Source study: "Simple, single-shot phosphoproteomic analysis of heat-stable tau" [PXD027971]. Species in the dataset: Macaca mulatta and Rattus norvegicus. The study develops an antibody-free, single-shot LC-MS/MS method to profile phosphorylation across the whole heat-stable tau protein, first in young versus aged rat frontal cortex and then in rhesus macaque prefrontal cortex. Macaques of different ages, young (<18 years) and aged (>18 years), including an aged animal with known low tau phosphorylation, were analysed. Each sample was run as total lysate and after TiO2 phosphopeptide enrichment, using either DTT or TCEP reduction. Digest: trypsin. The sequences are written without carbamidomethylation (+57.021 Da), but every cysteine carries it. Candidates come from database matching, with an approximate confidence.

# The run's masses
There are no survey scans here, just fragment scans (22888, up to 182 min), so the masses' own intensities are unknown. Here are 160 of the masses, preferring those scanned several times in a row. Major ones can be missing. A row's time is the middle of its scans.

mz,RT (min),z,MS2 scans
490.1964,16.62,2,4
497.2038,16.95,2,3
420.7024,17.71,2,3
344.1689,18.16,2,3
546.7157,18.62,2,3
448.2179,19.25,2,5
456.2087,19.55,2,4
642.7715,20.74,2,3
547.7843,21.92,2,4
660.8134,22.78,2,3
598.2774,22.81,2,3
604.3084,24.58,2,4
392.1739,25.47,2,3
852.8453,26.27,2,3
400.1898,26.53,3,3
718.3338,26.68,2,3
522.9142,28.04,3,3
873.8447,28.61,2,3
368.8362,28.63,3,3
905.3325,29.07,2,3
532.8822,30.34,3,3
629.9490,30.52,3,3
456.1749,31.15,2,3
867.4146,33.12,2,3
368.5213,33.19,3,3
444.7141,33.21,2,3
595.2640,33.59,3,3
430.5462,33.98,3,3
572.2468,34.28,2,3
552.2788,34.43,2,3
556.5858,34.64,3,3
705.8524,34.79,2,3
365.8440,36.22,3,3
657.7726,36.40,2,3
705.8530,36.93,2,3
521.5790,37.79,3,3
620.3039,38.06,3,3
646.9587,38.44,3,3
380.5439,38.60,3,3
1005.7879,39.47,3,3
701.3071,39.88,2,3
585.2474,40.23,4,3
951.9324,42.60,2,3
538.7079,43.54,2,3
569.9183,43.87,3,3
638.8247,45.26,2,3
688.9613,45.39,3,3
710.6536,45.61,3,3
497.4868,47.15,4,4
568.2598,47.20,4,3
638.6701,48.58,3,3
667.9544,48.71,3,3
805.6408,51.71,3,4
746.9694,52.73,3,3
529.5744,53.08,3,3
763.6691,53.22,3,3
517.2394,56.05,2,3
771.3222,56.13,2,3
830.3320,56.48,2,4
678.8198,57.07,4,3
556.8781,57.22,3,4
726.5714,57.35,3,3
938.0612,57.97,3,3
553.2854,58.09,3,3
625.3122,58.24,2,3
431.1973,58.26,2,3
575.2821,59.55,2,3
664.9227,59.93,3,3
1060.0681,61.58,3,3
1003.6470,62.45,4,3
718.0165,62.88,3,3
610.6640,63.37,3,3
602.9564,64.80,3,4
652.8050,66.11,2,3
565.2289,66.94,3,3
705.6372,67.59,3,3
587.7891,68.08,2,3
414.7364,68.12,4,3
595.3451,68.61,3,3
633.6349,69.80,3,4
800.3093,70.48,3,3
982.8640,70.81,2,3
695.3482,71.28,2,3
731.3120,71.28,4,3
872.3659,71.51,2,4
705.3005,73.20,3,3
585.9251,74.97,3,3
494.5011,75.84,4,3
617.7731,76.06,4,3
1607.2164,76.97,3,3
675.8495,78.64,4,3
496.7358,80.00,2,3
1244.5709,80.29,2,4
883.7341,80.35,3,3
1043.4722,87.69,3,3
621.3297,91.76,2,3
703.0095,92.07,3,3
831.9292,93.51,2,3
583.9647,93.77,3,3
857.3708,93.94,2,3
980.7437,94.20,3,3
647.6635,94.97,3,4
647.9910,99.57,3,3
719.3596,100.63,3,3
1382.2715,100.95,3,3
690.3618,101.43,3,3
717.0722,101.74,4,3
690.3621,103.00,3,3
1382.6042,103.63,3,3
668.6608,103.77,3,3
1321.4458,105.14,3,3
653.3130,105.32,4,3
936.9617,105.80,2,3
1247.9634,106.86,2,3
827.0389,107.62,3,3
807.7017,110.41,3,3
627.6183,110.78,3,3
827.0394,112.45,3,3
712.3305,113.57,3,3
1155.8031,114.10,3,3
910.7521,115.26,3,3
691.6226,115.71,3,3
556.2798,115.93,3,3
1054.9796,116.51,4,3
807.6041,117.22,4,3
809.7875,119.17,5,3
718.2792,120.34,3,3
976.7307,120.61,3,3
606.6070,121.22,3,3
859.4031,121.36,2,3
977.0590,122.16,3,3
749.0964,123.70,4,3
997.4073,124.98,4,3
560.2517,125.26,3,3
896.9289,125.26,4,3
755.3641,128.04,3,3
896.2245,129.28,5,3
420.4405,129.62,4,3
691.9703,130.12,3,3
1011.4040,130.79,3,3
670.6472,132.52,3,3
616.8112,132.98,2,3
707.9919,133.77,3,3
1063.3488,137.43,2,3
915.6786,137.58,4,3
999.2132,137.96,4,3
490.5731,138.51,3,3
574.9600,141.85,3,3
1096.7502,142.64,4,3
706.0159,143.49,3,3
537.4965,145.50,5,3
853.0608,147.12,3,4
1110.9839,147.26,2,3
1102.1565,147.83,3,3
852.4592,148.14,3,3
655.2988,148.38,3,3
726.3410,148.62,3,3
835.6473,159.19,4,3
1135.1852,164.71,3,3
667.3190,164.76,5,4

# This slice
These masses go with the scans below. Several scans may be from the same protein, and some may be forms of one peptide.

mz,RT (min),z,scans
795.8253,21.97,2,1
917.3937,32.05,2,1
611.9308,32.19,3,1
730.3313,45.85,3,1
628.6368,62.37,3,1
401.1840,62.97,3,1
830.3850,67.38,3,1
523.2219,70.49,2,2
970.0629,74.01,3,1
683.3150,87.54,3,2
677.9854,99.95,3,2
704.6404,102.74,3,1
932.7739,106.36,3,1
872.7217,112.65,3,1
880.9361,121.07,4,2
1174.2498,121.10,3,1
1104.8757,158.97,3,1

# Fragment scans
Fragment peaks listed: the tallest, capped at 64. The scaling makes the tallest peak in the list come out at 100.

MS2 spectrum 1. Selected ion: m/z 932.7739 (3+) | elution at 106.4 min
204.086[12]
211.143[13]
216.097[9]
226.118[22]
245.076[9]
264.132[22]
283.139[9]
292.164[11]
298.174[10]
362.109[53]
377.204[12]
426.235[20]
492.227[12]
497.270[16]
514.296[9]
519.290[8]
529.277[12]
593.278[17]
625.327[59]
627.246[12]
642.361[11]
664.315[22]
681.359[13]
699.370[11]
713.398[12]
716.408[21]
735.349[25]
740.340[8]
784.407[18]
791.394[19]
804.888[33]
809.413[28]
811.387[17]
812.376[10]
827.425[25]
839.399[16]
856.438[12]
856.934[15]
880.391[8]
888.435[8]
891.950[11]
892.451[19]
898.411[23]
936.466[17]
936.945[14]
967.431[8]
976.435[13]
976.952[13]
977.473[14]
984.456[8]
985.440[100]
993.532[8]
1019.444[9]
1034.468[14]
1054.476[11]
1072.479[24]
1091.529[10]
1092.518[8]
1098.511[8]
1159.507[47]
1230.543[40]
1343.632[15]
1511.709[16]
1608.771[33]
Peaks accounted for:
377.204: y_3
492.227: y_4
593.278: y_5
664.315: y_6
735.349: y_7
898.411: y_8
985.440: y_9
1072.479: y_10
1159.507: y_11
1230.543: y_12
1343.632: y_13
1511.709: y_15
1608.771: y_16
804.888: y_16++
699.370: b_7
827.425: b_8
880.391: y_8-H2O
967.431: y_9-H2O
1054.476: y_10-H2O
839.399: y_17-H3PO4++
976.435: y_19-H2O++
681.359: b_7-H2O
809.413: b_8-H2O
211.143: internal-PL
216.097: internal-SQ
226.118: internal-QP
298.174: internal-PLS
362.109: internal-PPS[Phospho]
426.235: internal-PLSQ
497.270: internal-PLSQA
625.327: internal-PLSQAQ
Top candidate: TTPLSQAQPPS[Phospho]PPALASSSYAATDTEK 98%

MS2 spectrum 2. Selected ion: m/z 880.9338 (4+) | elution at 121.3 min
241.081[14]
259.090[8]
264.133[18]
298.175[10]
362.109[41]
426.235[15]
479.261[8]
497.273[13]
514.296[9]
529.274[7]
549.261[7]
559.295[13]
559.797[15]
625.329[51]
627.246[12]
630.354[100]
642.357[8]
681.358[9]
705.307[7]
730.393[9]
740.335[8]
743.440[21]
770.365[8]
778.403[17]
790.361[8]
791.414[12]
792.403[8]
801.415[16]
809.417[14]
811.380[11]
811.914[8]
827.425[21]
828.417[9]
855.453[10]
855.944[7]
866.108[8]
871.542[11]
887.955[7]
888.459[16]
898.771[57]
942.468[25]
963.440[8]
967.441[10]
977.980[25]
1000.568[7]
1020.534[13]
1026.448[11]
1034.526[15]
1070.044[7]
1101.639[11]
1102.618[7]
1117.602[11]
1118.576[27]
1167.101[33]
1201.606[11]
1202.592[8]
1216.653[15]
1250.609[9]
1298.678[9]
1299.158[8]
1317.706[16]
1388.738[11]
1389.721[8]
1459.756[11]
Against scan 1, this peptide measures about 724.41 Da heavier. Shared peaks include scan 1's b_8. Shifted by that mass, divided by the ion's charge: scan 1's y_4 to 1216.653 (y_11 here), y_5 to 1317.706 (y_12 here), y_6 to 1388.738 (y_13 here), y_7 to 1459.756 (y_14 here), y_16++ to 1167.101 (y_23++ here).
Peaks accounted for:
630.354: y_6
743.440: y_7
871.542: y_8
1000.568: y_9
1101.639: y_10
1216.653: y_11
1317.706: y_12
1388.738: y_13
1459.756: y_14
730.393: y_14++
811.914: y_15++
855.453: y_16++
942.468: y_18++
977.980: y_19++
1034.526: y_20++
1070.044: y_21++
1118.576: y_22++
1167.101: y_23++
778.403: y_23+++
1250.609: y_24++
898.771: y_26+++
827.425: b_8
1201.606: y_24-H3PO4++
1298.678: y_26-H3PO4++
681.358: b_7-H2O
809.417: b_8-H2O
298.175: internal-PLS
362.109: internal-PPS[Phospho]
426.235: internal-PLSQ
497.273: internal-PLSQA
625.329: internal-PLSQAQ
Top candidate: TTPLSQAQPPS[Phospho]PPALASSSYAATDTEKIPGSTLR 95%

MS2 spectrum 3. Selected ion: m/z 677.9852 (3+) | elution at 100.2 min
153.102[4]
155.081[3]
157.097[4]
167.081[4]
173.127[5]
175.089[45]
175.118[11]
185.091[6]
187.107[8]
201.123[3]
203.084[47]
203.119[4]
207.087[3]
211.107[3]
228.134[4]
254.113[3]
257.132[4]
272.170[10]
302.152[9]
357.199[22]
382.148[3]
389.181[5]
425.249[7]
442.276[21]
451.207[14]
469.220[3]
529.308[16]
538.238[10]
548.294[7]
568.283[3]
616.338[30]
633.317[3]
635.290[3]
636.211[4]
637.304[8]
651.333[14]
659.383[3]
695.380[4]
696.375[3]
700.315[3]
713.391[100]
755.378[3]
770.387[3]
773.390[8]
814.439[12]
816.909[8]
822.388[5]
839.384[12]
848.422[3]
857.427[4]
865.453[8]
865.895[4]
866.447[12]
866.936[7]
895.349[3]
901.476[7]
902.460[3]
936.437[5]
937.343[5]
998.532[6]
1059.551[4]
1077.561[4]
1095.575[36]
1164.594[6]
Peaks accounted for:
175.118: y_1
442.276: y_4
529.308: y_5
616.338: y_6
713.391: y_7
357.199: y_7++
814.439: y_8
901.476: y_9
998.532: y_10
1095.575: y_11
548.294: y_11++
700.315: y_13++
822.388: y_15++
865.895: y_16++
203.084: b_2
302.152: b_3
389.181: b_4
425.249: y_4-NH3
695.380: y_7-H2O
1077.561: y_11-H2O
1164.594: y_12-H3PO4
651.333: y_13-H3PO4++
773.390: y_15-H3PO4++
816.909: y_16-H3PO4++
866.447: y_17-H3PO4++
839.384: b_8-H3PO4
936.437: b_9-H3PO4
175.089: a_2
155.081: internal-PG
157.097: internal-SP-CO
167.081: internal-SP-H2O
185.091: internal-SP
187.107: internal-VS
469.220: internal-SPFH
Top candidate: AMVSPFHS[Phospho]PPSTPSSPGIR 99%

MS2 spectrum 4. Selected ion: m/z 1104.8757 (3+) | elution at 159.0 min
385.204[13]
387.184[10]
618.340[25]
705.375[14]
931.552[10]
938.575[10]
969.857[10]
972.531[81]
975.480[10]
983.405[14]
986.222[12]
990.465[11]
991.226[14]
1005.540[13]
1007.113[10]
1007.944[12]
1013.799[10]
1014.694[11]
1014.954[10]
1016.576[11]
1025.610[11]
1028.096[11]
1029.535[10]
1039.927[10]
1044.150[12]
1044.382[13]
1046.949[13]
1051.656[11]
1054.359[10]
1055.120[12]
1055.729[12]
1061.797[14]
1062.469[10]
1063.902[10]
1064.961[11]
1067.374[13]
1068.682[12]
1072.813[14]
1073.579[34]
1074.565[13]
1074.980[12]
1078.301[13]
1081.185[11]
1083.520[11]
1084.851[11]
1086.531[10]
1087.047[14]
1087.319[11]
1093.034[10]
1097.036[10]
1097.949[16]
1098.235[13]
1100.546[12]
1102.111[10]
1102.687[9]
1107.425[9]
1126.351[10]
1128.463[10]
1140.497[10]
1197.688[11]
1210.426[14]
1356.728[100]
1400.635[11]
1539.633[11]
Peaks accounted for:
618.340: y_6
705.375: y_7
972.531: y_10
1073.579: y_11
1356.728: y_14
1539.633: b_14-H2O
385.204: internal-PSVT
387.184: internal-SLAD
Top candidate: SSTT[Phospho]PPQSQTDLFSLADVPSVTPGLSPLSSSK selected as M+1 20%; SSTTPPQS[Phospho]QTDLFSLADVPSVTPGLSPLSSSK selected as M+1 10%; S[Phospho]STTPPQSQTDLFSLADVPSVTPGLSPLSSSK selected as M+1 5%; SS[Phospho]TTPPQSQTDLFSLADVPSVTPGLSPLSSSK selected as M+1 5%; something else 60%
The peaks do not settle the modification site.

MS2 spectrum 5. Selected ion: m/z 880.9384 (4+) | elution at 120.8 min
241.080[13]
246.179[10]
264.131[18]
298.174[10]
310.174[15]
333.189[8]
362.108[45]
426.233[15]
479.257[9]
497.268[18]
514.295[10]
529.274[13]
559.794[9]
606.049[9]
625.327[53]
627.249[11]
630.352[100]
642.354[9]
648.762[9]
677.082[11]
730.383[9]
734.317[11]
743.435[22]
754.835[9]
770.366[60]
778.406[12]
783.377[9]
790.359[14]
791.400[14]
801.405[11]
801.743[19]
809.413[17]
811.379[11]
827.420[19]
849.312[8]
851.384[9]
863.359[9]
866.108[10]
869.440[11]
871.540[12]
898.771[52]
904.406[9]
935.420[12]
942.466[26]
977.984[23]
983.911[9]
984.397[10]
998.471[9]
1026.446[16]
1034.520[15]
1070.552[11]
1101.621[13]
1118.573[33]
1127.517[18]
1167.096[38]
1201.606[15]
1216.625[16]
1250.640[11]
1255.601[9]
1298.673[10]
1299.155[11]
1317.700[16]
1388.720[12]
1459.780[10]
Same precursor as scan 2. Recurring here: that scan's y_14++, y_18++, y_19++, y_20++, y_22++, y_23++, y_23+++ and y_26+++.
Peaks accounted for:
630.352: y_6
743.435: y_7
871.540: y_8
1101.621: y_10
1216.625: y_11
1317.700: y_12
1388.720: y_13
1459.780: y_14
730.383: y_14++
942.466: y_18++
977.984: y_19++
1034.520: y_20++
1118.573: y_22++
1167.096: y_23++
778.406: y_23+++
898.771: y_26+++
827.420: b_8
1201.606: y_24-H3PO4++
1298.673: y_26-H3PO4++
809.413: b_8-H2O
298.174: internal-PLS
362.108: internal-PPS[Phospho]
426.233: internal-PLSQ
497.268: internal-PLSQA
625.327: internal-PLSQAQ
627.249: internal-PPS[Phospho]PPA
Top candidate: TTPLSQAQPPS[Phospho]PPALASSSYAATDTEKIPGSTLR 85%; something else 15%

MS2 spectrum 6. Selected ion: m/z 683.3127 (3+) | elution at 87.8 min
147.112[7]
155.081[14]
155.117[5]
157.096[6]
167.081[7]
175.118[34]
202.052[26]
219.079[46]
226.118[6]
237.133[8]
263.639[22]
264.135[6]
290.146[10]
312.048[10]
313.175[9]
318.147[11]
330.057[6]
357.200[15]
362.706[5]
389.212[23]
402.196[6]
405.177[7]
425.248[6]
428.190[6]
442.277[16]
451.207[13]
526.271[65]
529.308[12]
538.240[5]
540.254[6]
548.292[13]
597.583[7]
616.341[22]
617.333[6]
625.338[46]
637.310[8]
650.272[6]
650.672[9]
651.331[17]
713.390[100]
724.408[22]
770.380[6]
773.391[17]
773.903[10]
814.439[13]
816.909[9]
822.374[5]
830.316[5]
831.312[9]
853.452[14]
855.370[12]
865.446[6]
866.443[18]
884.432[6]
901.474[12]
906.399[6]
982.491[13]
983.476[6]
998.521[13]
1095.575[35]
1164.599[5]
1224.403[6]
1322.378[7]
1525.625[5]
Against scan 3, this peptide measures about 15.98 Da heavier. Shared peaks include that scan's y_7, y_7++, y_8, y_9, y_10, y_11, y_11++ and y_15++.
Peaks accounted for:
175.118: y_1
442.277: y_4
529.308: y_5
616.341: y_6
713.390: y_7
357.200: y_7++
814.439: y_8
901.474: y_9
998.521: y_10
1095.575: y_11
548.292: y_11++
822.374: y_15++
219.079: b_2
318.147: b_3
405.177: b_4
425.248: y_4-NH3
1164.599: y_12-H3PO4
651.331: y_13-H3PO4++
773.391: y_15-H3PO4++
816.909: y_16-H3PO4++
866.443: y_17-H3PO4++
155.081: b_2-CH4SO
428.190: b_8-H3PO4++
Top candidate: AM[Oxidation]VSPFHS[Phospho]PPSTPSSPGIR 99%

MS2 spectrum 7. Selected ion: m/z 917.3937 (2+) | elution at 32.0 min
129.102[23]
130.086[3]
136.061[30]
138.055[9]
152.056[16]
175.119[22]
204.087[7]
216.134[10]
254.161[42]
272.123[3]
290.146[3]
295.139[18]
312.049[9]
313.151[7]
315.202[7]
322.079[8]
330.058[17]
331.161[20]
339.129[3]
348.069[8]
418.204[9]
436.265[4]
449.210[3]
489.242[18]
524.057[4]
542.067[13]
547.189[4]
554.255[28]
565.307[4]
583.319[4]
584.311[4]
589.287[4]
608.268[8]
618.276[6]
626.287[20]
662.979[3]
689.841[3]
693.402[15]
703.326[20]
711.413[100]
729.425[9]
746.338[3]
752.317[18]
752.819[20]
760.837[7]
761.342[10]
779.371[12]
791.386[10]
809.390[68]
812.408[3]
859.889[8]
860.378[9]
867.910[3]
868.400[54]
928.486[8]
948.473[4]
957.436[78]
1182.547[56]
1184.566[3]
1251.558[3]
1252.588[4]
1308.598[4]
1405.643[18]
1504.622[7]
Peaks accounted for:
175.119: y_1
290.146: y_2
418.204: y_4
489.242: y_5
746.338: y_7
860.378: y_8
957.436: y_9
1182.547: y_11
752.317: y_14++
216.134: b_2
331.161: b_3
1251.558: y_12-H3PO4
626.287: y_12-H3PO4++
1308.598: y_13-H3PO4
1405.643: y_14-H3PO4
703.326: y_14-H3PO4++
760.837: y_15-H3PO4++
313.151: b_3-H2O
554.255: b_6-H3PO4
779.371: b_8-H3PO4
868.400: parent-H3PO4++
322.079: internal-PGS[Phospho]
547.189: internal-PGS[Phospho]PQ
752.819: y_14++ 13C
761.342: y_15-H3PO4++ 13C
Top candidate: SKDPGS[Phospho]PQPNQEAGADR 99%

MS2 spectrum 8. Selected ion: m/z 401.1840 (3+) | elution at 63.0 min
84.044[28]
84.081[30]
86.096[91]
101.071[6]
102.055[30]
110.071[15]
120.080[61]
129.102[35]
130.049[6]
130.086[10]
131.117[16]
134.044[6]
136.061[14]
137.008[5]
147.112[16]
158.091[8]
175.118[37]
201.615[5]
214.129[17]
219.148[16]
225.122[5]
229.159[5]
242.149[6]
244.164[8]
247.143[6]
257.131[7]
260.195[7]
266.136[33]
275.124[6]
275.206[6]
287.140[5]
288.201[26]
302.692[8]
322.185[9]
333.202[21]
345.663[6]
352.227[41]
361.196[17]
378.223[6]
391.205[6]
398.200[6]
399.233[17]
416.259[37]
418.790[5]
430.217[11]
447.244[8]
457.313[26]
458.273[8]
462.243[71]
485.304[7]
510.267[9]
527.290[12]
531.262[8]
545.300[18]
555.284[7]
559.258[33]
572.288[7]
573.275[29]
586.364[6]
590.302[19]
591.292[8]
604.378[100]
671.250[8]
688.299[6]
Peaks accounted for:
175.118: y_1
288.201: y_2
416.259: y_3
545.300: y_4
214.129: b_2
361.196: b_3
158.091: y_1-NH3
399.233: y_3-NH3
527.290: y_4-H2O
430.217: b_4-H3PO4
559.258: b_5-H3PO4
688.299: b_6-H3PO4
333.202: a_3
84.044: imm E-H2O
86.096: imm L/I
101.071: imm Q
102.055: imm E
120.080: imm F
Top candidate: RGFS[Phospho]EEQLR 99%

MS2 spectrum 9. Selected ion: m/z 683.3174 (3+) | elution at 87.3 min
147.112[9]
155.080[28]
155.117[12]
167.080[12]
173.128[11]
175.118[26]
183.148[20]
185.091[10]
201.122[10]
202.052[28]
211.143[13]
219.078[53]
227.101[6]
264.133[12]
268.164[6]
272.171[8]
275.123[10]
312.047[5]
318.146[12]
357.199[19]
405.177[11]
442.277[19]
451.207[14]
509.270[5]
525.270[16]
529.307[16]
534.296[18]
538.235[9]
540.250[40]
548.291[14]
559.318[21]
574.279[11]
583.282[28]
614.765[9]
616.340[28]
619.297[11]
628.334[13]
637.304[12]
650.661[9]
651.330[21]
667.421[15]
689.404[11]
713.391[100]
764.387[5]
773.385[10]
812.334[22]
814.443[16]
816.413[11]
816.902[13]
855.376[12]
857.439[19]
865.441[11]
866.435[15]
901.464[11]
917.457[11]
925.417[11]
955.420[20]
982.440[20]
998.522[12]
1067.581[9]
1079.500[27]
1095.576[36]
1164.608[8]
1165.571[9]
Same precursor as scan 6. Recurring here: scan 6's y_6, y_7, y_7++, y_8, y_9, y_10, y_11 and y_11++.
Peaks accounted for:
175.118: y_1
442.277: y_4
529.307: y_5
616.340: y_6
713.391: y_7
357.199: y_7++
814.443: y_8
901.464: y_9
998.522: y_10
1095.576: y_11
548.291: y_11++
219.078: b_2
318.146: b_3
405.177: b_4
651.330: y_13-H3PO4++
773.385: y_15-H3PO4++
816.902: y_16-H3PO4++
866.435: y_17-H3PO4++
155.080: b_2-CH4SO
855.376: b_8-H3PO4
167.080: internal-SP-H2O
185.091: internal-SP
268.164: internal-PGI
Top candidate: AM[Oxidation]VSPFHS[Phospho]PPSTPSSPGIR 99%

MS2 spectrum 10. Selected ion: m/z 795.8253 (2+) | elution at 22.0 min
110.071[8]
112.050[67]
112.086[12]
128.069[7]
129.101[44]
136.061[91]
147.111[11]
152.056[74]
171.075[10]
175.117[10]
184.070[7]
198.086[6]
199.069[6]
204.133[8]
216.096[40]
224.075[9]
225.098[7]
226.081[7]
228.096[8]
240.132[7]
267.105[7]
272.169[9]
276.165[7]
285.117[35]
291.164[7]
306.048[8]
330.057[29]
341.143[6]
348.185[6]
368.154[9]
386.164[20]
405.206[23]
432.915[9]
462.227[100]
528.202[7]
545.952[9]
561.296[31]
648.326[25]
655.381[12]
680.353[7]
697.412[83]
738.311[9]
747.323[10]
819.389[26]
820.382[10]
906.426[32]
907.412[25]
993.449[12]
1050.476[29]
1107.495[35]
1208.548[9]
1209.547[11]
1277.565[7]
Peaks accounted for:
147.111: y_1
204.133: y_2
291.164: y_3
348.185: y_4
405.206: y_5
462.227: y_6
561.296: y_7
648.326: y_8
819.389: y_10
906.426: y_11
993.449: y_12
1050.476: y_13
1107.495: y_14
1208.548: y_15
216.096: b_2
129.101: y_1-H2O
1277.565: y_16-H3PO4
198.086: b_2-H2O
199.069: b_2-NH3
285.117: b_3-H3PO4
386.164: b_4-H3PO4
1209.547: y_15 13C
Top candidate: TNS[Phospho]TGGSSGNSVGGGSGK 98%

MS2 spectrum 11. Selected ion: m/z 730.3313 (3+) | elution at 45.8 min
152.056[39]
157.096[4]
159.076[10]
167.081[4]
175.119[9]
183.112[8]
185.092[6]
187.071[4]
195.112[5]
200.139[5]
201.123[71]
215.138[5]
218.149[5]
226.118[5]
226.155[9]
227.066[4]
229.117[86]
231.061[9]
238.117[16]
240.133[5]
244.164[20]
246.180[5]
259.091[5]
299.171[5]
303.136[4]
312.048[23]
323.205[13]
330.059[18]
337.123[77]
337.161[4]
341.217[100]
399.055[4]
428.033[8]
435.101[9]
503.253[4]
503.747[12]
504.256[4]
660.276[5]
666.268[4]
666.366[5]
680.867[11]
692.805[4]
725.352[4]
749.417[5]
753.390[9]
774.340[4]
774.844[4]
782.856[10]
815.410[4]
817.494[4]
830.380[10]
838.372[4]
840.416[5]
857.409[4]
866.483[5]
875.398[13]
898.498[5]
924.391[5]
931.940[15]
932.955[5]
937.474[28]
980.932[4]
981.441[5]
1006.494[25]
Peaks accounted for:
244.164: y_2
341.217: y_3
753.390: y_7
840.416: y_8
937.474: y_9
774.340: y_14++
924.391: y_17++
980.932: y_18++
229.117: b_2
226.155: y_2-H2O
323.205: y_3-H2O
1006.494: y_10-H3PO4
503.747: y_10-H3PO4++
725.352: y_14-H3PO4++
782.856: y_15-H3PO4++
875.398: y_17-H3PO4++
931.940: y_18-H3PO4++
666.268: b_12-H2O++
201.123: a_2
157.096: internal-PS-CO
159.076: internal-GE-CO
167.081: internal-PS-H2O
185.092: internal-PS
187.071: internal-GE
195.112: internal-PP
259.091: internal-EE
299.171: internal-LGQ
774.844: y_14++ 13C
981.441: y_18++ 13C
Top candidate: VELGQN[Deamidated]GEEKS[Phospho]PSSTSHPPK 90%

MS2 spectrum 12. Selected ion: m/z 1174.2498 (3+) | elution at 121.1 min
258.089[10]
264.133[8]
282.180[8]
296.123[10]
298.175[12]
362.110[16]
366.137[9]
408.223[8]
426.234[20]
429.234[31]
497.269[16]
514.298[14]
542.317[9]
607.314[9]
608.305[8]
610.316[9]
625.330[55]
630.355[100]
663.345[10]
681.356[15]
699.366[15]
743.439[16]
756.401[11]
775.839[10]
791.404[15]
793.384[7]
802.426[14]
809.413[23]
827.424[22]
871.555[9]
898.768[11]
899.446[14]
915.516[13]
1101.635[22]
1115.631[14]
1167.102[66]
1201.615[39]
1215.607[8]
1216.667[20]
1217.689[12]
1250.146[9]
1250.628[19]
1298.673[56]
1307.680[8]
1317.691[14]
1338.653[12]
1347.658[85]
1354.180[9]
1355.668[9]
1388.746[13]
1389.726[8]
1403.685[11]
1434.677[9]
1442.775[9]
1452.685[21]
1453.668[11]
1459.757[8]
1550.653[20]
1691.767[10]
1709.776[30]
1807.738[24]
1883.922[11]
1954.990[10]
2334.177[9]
The same neutral mass as scan 5, at another charge and at about the same time. The peaks in common include scan 5's b_8, y_6, y_7, y_10, y_12, y_13, y_14 and y_23++.
Peaks accounted for:
630.355: y_6
743.439: y_7
1101.635: y_10
1216.667: y_11
1317.691: y_12
1388.746: y_13
1459.757: y_14
1883.922: y_18
1954.990: y_19
1167.102: y_23++
1347.658: y_26++
699.366: b_7
827.424: b_8
1453.668: b_14
542.317: y_10-H2O++
1442.775: y_14-NH3
1201.615: y_24-H3PO4++
1250.146: y_25-H3PO4++
1298.673: y_26-H3PO4++
1338.653: y_26-H2O++
610.316: b_6-H2O
681.356: b_7-H2O
809.413: b_8-H2O
282.180: internal-PAL
298.175: internal-PLS
362.110: internal-PPS[Phospho]
426.234: internal-PLSQ
497.269: internal-PLSQA
625.330: internal-PLSQAQ
Top candidate: TTPLSQAQPPS[Phospho]PPALASSSYAATDTEKIPGSTLR 90%

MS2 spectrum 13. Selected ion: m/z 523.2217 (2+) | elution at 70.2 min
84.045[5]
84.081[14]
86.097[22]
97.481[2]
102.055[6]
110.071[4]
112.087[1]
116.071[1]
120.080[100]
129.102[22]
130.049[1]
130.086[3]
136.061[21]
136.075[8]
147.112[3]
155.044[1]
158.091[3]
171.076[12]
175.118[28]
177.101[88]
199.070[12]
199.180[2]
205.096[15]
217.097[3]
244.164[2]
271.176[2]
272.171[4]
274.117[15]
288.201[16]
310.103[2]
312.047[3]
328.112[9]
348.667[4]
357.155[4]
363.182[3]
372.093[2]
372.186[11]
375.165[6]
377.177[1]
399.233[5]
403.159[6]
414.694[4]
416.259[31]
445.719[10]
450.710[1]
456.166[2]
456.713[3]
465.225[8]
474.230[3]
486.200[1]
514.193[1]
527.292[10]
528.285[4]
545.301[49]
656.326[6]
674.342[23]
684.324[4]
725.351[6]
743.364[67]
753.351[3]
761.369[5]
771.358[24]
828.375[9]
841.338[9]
Against scan 8, this peptide measures about 156.10 Da lighter. Recurring here: scan 8's y_1, y_2, y_3 and y_4. Shifted by that mass: scan 8's b_3 to 205.096 (b_2 here).
Peaks accounted for:
175.118: y_1
288.201: y_2
416.259: y_3
545.301: y_4
674.342: y_5
841.338: y_6
205.096: b_2
372.093: b_3
158.091: y_1-NH3
271.176: y_2-NH3
399.233: y_3-NH3
527.292: y_4-H2O
656.326: y_5-H2O
743.364: y_6-H3PO4
372.186: y_6-H3PO4++
445.719: y_7-H3PO4++
274.117: b_3-H3PO4
403.159: b_4-H3PO4
177.101: a_2
474.230: parent-H3PO4++
84.045: imm E-H2O
86.097: imm L/I
102.055: imm E
112.087: imm R-NH3
120.080: imm F
Top candidate: GFS[Phospho]EEQLR 99%

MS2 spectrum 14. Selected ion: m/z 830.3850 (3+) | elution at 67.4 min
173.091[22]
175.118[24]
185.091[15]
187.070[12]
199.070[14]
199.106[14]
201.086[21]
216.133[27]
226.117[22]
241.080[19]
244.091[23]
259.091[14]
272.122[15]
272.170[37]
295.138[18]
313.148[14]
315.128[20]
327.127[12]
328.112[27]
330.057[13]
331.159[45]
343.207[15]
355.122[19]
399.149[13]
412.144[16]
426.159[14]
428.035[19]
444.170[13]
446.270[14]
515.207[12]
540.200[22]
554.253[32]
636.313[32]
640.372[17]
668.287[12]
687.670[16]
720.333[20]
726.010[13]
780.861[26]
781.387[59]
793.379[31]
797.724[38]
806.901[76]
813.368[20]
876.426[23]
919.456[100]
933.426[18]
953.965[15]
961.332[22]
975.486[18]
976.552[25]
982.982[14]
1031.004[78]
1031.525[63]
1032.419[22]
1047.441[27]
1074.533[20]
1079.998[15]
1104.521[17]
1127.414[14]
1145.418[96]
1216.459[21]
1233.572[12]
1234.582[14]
Relative to scan 7, this peptide measures about 655.36 Da heavier. The peaks in common include that scan's b_2, b_3 and y_1. Moved by the same mass, divided by the ion's charge: that scan's y_14++ to 1079.998 (y_20++ here).
Peaks accounted for:
175.118: y_1
446.270: y_4
806.901: y_15++
919.456: y_17++
1079.998: y_20++
720.333: y_20+++
216.133: b_2
331.159: b_3
953.965: y_18-H3PO4++
1031.004: y_20-H3PO4++
199.106: b_2-NH3
313.148: b_3-H2O
554.253: b_6-H3PO4
797.724: parent-H3PO4+++
244.091: internal-GAD
315.128: internal-AGAD
Top candidate: SKDPGS[Phospho]PQPNQEAGADRVEGTLR 90%

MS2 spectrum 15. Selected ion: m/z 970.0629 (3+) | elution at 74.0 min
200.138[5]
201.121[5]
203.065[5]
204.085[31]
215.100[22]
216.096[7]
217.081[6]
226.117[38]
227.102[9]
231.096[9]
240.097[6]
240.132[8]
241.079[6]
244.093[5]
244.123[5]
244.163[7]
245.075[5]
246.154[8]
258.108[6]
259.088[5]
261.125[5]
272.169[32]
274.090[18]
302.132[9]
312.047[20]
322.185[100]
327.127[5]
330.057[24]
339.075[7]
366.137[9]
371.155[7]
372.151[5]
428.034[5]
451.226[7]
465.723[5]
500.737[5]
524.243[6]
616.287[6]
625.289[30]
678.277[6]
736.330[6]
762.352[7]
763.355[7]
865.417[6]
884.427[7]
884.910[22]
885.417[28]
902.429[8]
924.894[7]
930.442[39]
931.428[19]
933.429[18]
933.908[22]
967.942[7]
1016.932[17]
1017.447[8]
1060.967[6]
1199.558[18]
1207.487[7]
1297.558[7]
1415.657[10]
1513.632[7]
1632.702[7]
Peaks accounted for:
322.185: y_2
524.243: y_4
625.289: y_5
762.352: y_6
930.442: y_8
465.723: y_8++
1297.558: y_11
1513.632: y_13
933.908: y_16++
215.100: b_2
302.132: b_3
1199.558: y_11-H3PO4
1415.657: y_13-H3PO4
884.910: y_16-H3PO4++
924.894: y_16-H2O++
1016.932: y_18-H3PO4++
371.155: b_4-H2O
201.121: internal-SL
203.065: internal-DS
216.096: internal-TN
217.081: internal-SE
226.117: internal-PQ
885.417: y_16-H3PO4++ 13C
Top candidate: VDSSTNSSPS[Phospho]PQQSESLS[Phospho]PAHTSDFR 65%; VDSSTNSSPS[Phospho]PQQSES[Phospho]LSPAHTSDFR 15%; something else 20%
The peaks do not settle the modification site.

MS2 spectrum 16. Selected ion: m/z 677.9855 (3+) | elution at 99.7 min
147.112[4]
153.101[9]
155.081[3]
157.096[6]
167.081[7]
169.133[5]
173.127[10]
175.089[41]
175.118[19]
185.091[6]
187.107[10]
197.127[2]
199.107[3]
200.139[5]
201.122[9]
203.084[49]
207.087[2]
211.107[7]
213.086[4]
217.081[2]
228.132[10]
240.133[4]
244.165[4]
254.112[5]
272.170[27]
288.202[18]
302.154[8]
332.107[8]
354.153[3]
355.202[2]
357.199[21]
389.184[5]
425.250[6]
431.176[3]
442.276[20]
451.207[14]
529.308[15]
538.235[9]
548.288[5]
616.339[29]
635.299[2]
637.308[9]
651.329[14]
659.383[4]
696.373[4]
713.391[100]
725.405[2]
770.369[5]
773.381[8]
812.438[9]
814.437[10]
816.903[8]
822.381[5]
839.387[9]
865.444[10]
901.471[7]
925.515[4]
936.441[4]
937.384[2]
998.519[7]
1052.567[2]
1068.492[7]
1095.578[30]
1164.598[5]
The same precursor as scan 3. Shared peaks include that scan's y_7, y_7++, y_8, y_9, y_10, y_11, y_11++ and y_15++.
Peaks accounted for:
175.118: y_1
288.202: y_2
442.276: y_4
529.308: y_5
616.339: y_6
713.391: y_7
357.199: y_7++
814.437: y_8
901.471: y_9
998.519: y_10
1095.578: y_11
548.288: y_11++
822.381: y_15++
203.084: b_2
302.154: b_3
389.184: b_4
770.369: b_7
425.250: y_4-NH3
1164.598: y_12-H3PO4
651.329: y_13-H3PO4++
816.903: y_16-H3PO4++
839.387: b_8-H3PO4
936.441: b_9-H3PO4
175.089: a_2
155.081: internal-PG
157.096: internal-SP-CO
167.081: internal-SP-H2O
185.091: internal-SP
187.107: internal-VS
199.107: internal-TP
Top candidate: AMVSPFHS[Phospho]PPSTPSSPGIR 99%

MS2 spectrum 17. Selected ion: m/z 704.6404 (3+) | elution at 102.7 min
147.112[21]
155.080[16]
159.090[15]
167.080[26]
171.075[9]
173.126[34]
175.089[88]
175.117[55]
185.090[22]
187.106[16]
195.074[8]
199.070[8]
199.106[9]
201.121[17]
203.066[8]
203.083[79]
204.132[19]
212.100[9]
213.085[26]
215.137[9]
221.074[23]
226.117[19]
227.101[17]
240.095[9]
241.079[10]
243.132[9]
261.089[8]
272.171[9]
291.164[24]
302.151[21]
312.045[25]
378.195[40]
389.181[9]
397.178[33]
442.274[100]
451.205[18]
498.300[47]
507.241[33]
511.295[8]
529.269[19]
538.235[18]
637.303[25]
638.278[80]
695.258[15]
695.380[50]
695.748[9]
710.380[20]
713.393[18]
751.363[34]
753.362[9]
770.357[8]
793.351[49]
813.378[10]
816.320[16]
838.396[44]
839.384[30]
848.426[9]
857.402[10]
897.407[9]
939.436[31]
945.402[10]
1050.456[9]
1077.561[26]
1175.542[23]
Compared with scan 16, the neutral mass is about 79.96 Da heavier. The peaks in common include scan 16's b_2, b_3, b_4, b_7, y_1 and y_4. Moved by the same mass, divided by the ion's charge: scan 16's y_7 to 793.351, y_7++ to 397.178, y_11 to 1175.542.
Peaks accounted for:
175.117: y_1
442.274: y_4
793.351: y_7
397.178: y_7++
1175.542: y_11
203.083: b_2
302.151: b_3
389.181: b_4
770.357: b_7
511.295: y_5-H3PO4
695.380: y_7-H3PO4
1077.561: y_11-H3PO4
839.384: b_8-H3PO4
175.089: a_2
Top candidate: AMVSPFHS[Phospho]PPSTPSS[Phospho]PGIR 90%; AMVSPFHSPPST[Phospho]PSS[Phospho]PGIR 5%
The peaks do not settle the modification site.

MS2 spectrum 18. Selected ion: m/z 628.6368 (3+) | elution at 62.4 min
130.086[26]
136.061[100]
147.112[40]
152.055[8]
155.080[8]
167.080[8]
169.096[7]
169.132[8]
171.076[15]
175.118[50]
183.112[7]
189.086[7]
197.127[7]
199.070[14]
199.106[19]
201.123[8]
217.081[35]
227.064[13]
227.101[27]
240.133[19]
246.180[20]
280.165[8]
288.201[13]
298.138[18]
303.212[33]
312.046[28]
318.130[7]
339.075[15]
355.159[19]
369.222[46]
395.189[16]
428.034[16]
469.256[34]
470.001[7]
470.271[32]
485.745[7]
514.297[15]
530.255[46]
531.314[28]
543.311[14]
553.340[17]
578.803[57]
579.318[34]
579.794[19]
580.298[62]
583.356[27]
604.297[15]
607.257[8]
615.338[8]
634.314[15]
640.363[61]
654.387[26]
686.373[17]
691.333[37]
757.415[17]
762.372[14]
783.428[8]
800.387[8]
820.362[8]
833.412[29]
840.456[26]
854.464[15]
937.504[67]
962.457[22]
Peaks accounted for:
175.118: y_1
369.222: y_3
530.255: y_10++
579.794: y_11++
298.138: b_3
833.412: y_16-H2O++
Top candidate: EAPEIGEVWSTMGGAPPR 55%; something else 45%

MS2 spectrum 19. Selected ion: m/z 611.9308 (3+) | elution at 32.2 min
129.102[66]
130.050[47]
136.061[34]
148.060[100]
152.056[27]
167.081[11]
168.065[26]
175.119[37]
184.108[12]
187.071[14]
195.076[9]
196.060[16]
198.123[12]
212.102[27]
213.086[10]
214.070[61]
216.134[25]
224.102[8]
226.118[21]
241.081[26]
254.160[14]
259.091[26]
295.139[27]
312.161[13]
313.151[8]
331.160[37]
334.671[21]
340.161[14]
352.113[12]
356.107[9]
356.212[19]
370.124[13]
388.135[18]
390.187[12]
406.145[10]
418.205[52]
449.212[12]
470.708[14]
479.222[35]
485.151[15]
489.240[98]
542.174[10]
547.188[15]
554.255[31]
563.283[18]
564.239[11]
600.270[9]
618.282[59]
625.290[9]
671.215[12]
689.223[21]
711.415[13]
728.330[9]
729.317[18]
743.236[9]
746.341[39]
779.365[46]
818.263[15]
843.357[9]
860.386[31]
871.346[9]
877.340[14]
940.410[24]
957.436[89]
Same neutral mass as scan 7, in a different charge state and at about the same time. Recurring here: that scan's b_2, b_3, y_1, y_4, y_5, y_7, y_8 and y_9.
Peaks accounted for:
175.119: y_1
418.205: y_4
489.240: y_5
618.282: y_6
746.341: y_7
860.386: y_8
957.436: y_9
479.222: y_9++
216.134: b_2
331.160: b_3
877.340: b_8
600.270: y_6-H2O
728.330: y_7-H2O
729.317: y_7-NH3
843.357: y_8-NH3
940.410: y_9-NH3
470.708: y_9-NH3++
198.123: b_2-H2O
313.151: b_3-H2O
554.255: b_6-H3PO4
779.365: b_8-H3PO4
390.187: b_8-H3PO4++
184.108: internal-PN-CO
187.071: internal-AD
212.102: internal-PN
213.086: internal-DP
226.118: internal-PQ
340.161: internal-QPN
547.188: internal-PGS[Phospho]PQ
Top candidate: SKDPGS[Phospho]PQPNQEAGADR 98%

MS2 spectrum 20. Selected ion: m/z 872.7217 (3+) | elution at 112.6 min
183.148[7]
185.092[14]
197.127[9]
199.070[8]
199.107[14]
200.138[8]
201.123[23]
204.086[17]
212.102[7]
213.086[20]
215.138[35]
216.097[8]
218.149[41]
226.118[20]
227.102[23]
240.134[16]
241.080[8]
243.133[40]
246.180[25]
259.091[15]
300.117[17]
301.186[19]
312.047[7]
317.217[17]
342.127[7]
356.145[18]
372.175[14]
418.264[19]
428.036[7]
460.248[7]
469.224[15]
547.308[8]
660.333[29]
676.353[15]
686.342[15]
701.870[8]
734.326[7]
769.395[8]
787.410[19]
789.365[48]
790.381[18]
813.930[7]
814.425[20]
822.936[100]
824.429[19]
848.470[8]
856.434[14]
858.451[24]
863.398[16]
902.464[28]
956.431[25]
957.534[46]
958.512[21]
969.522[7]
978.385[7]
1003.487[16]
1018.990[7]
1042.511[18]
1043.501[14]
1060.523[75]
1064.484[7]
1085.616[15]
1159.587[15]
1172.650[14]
Peaks accounted for:
218.149: y_2
460.248: y_5
660.333: y_7
789.365: y_8
902.464: y_9
1003.487: y_10
1060.523: y_11
1159.587: y_12
814.425: y_16++
216.097: b_2
200.138: y_2-H2O
201.123: y_2-NH3
1042.511: y_11-H2O
1043.501: y_11-NH3
199.070: b_2-NH3
356.145: internal-PEE
372.175: internal-EEL
469.224: internal-PEEL
Top candidate: NTCS[Phospho]STEKPEELVGTLEEANAGAK selected as M+1 50%; NTCSS[Phospho]TEKPEELVGTLEEANAGAK selected as M+1 30%; NTCSST[Phospho]EKPEELVGTLEEANAGAK selected as M+1 5%
The peaks do not settle the modification site.

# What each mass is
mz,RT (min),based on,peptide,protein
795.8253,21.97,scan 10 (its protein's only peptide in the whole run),TNS[Phospho]TGGSSGNSVGGGSGK,Erc1 (rests on one peptide)
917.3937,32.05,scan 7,SKDPGS[Phospho]PQPNQEAGADR,Rcsd1
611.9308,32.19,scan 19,SKDPGS[Phospho]PQPNQEAGADR,Rcsd1
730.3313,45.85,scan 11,VELGQN[Deamidated]GEEKS[Phospho]PSSTSHPPK,Rcsd1
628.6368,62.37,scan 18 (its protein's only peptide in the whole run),EAPEIGEVWSTMGGAPPR (uncertain),"RCG63229 (A6IY87), if the peptide is right (rests on one peptide)"
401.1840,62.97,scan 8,RGFS[Phospho]EEQLR,Tagln3
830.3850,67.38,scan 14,SKDPGS[Phospho]PQPNQEAGADRVEGTLR,Rcsd1
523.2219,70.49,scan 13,GFS[Phospho]EEQLR,Tagln3
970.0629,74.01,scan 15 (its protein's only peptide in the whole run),VDSSTNSSPS[Phospho]PQQSESLS[Phospho]PAHTSDFR (uncertain),"BCL7B, if the peptide is right (rests on one peptide)"
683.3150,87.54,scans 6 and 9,AM[Oxidation]VSPFHS[Phospho]PPSTPSSPGIR,Rcsd1
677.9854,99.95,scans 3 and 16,AMVSPFHS[Phospho]PPSTPSSPGIR,Rcsd1
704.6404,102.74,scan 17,AMVSPFHS[Phospho]PPSTPSS[Phospho]PGIR (site uncertain),Rcsd1
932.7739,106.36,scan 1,TTPLSQAQPPS[Phospho]PPALASSSYAATDTEK,Mlip
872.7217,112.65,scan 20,NTCS[Phospho]STEKPEELVGTLEEANAGAK selected as M+1 (site uncertain),Rcsd1
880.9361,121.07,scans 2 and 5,TTPLSQAQPPS[Phospho]PPALASSSYAATDTEKIPGSTLR,Mlip
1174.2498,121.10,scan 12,TTPLSQAQPPS[Phospho]PPALASSSYAATDTEKIPGSTLR,Mlip
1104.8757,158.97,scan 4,SSTT[Phospho]PPQSQTDLFSLADVPSVTPGLSPLSSSK selected as M+1 (only a guess),"Mlip, if the peptide is right"

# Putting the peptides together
- Scans 1, 2, 5 and 12: 2 peptides of Muscular LMNA-interacting protein (Mlip, A0A096MK47, Rattus norvegicus). These scans cover residues 476-509 of its 966 residues. Scan 4 may belong here too.
- Scans 3, 6, 7, 9, 11, 14, 16, 17, 19 and 20: 5 peptides of RCSD domain containing 1 (Rcsd1, A0A8I5YCC4, Rattus norvegicus). These scans cover residues 84-103, 139-157, 237-259 and 268-291 of its 438 residues.
- Scans 8 and 13: 2 peptides of Transgelin-3 (Tagln3, P37805, Rattus norvegicus). These scans cover residues 160-168 of its 199 residues.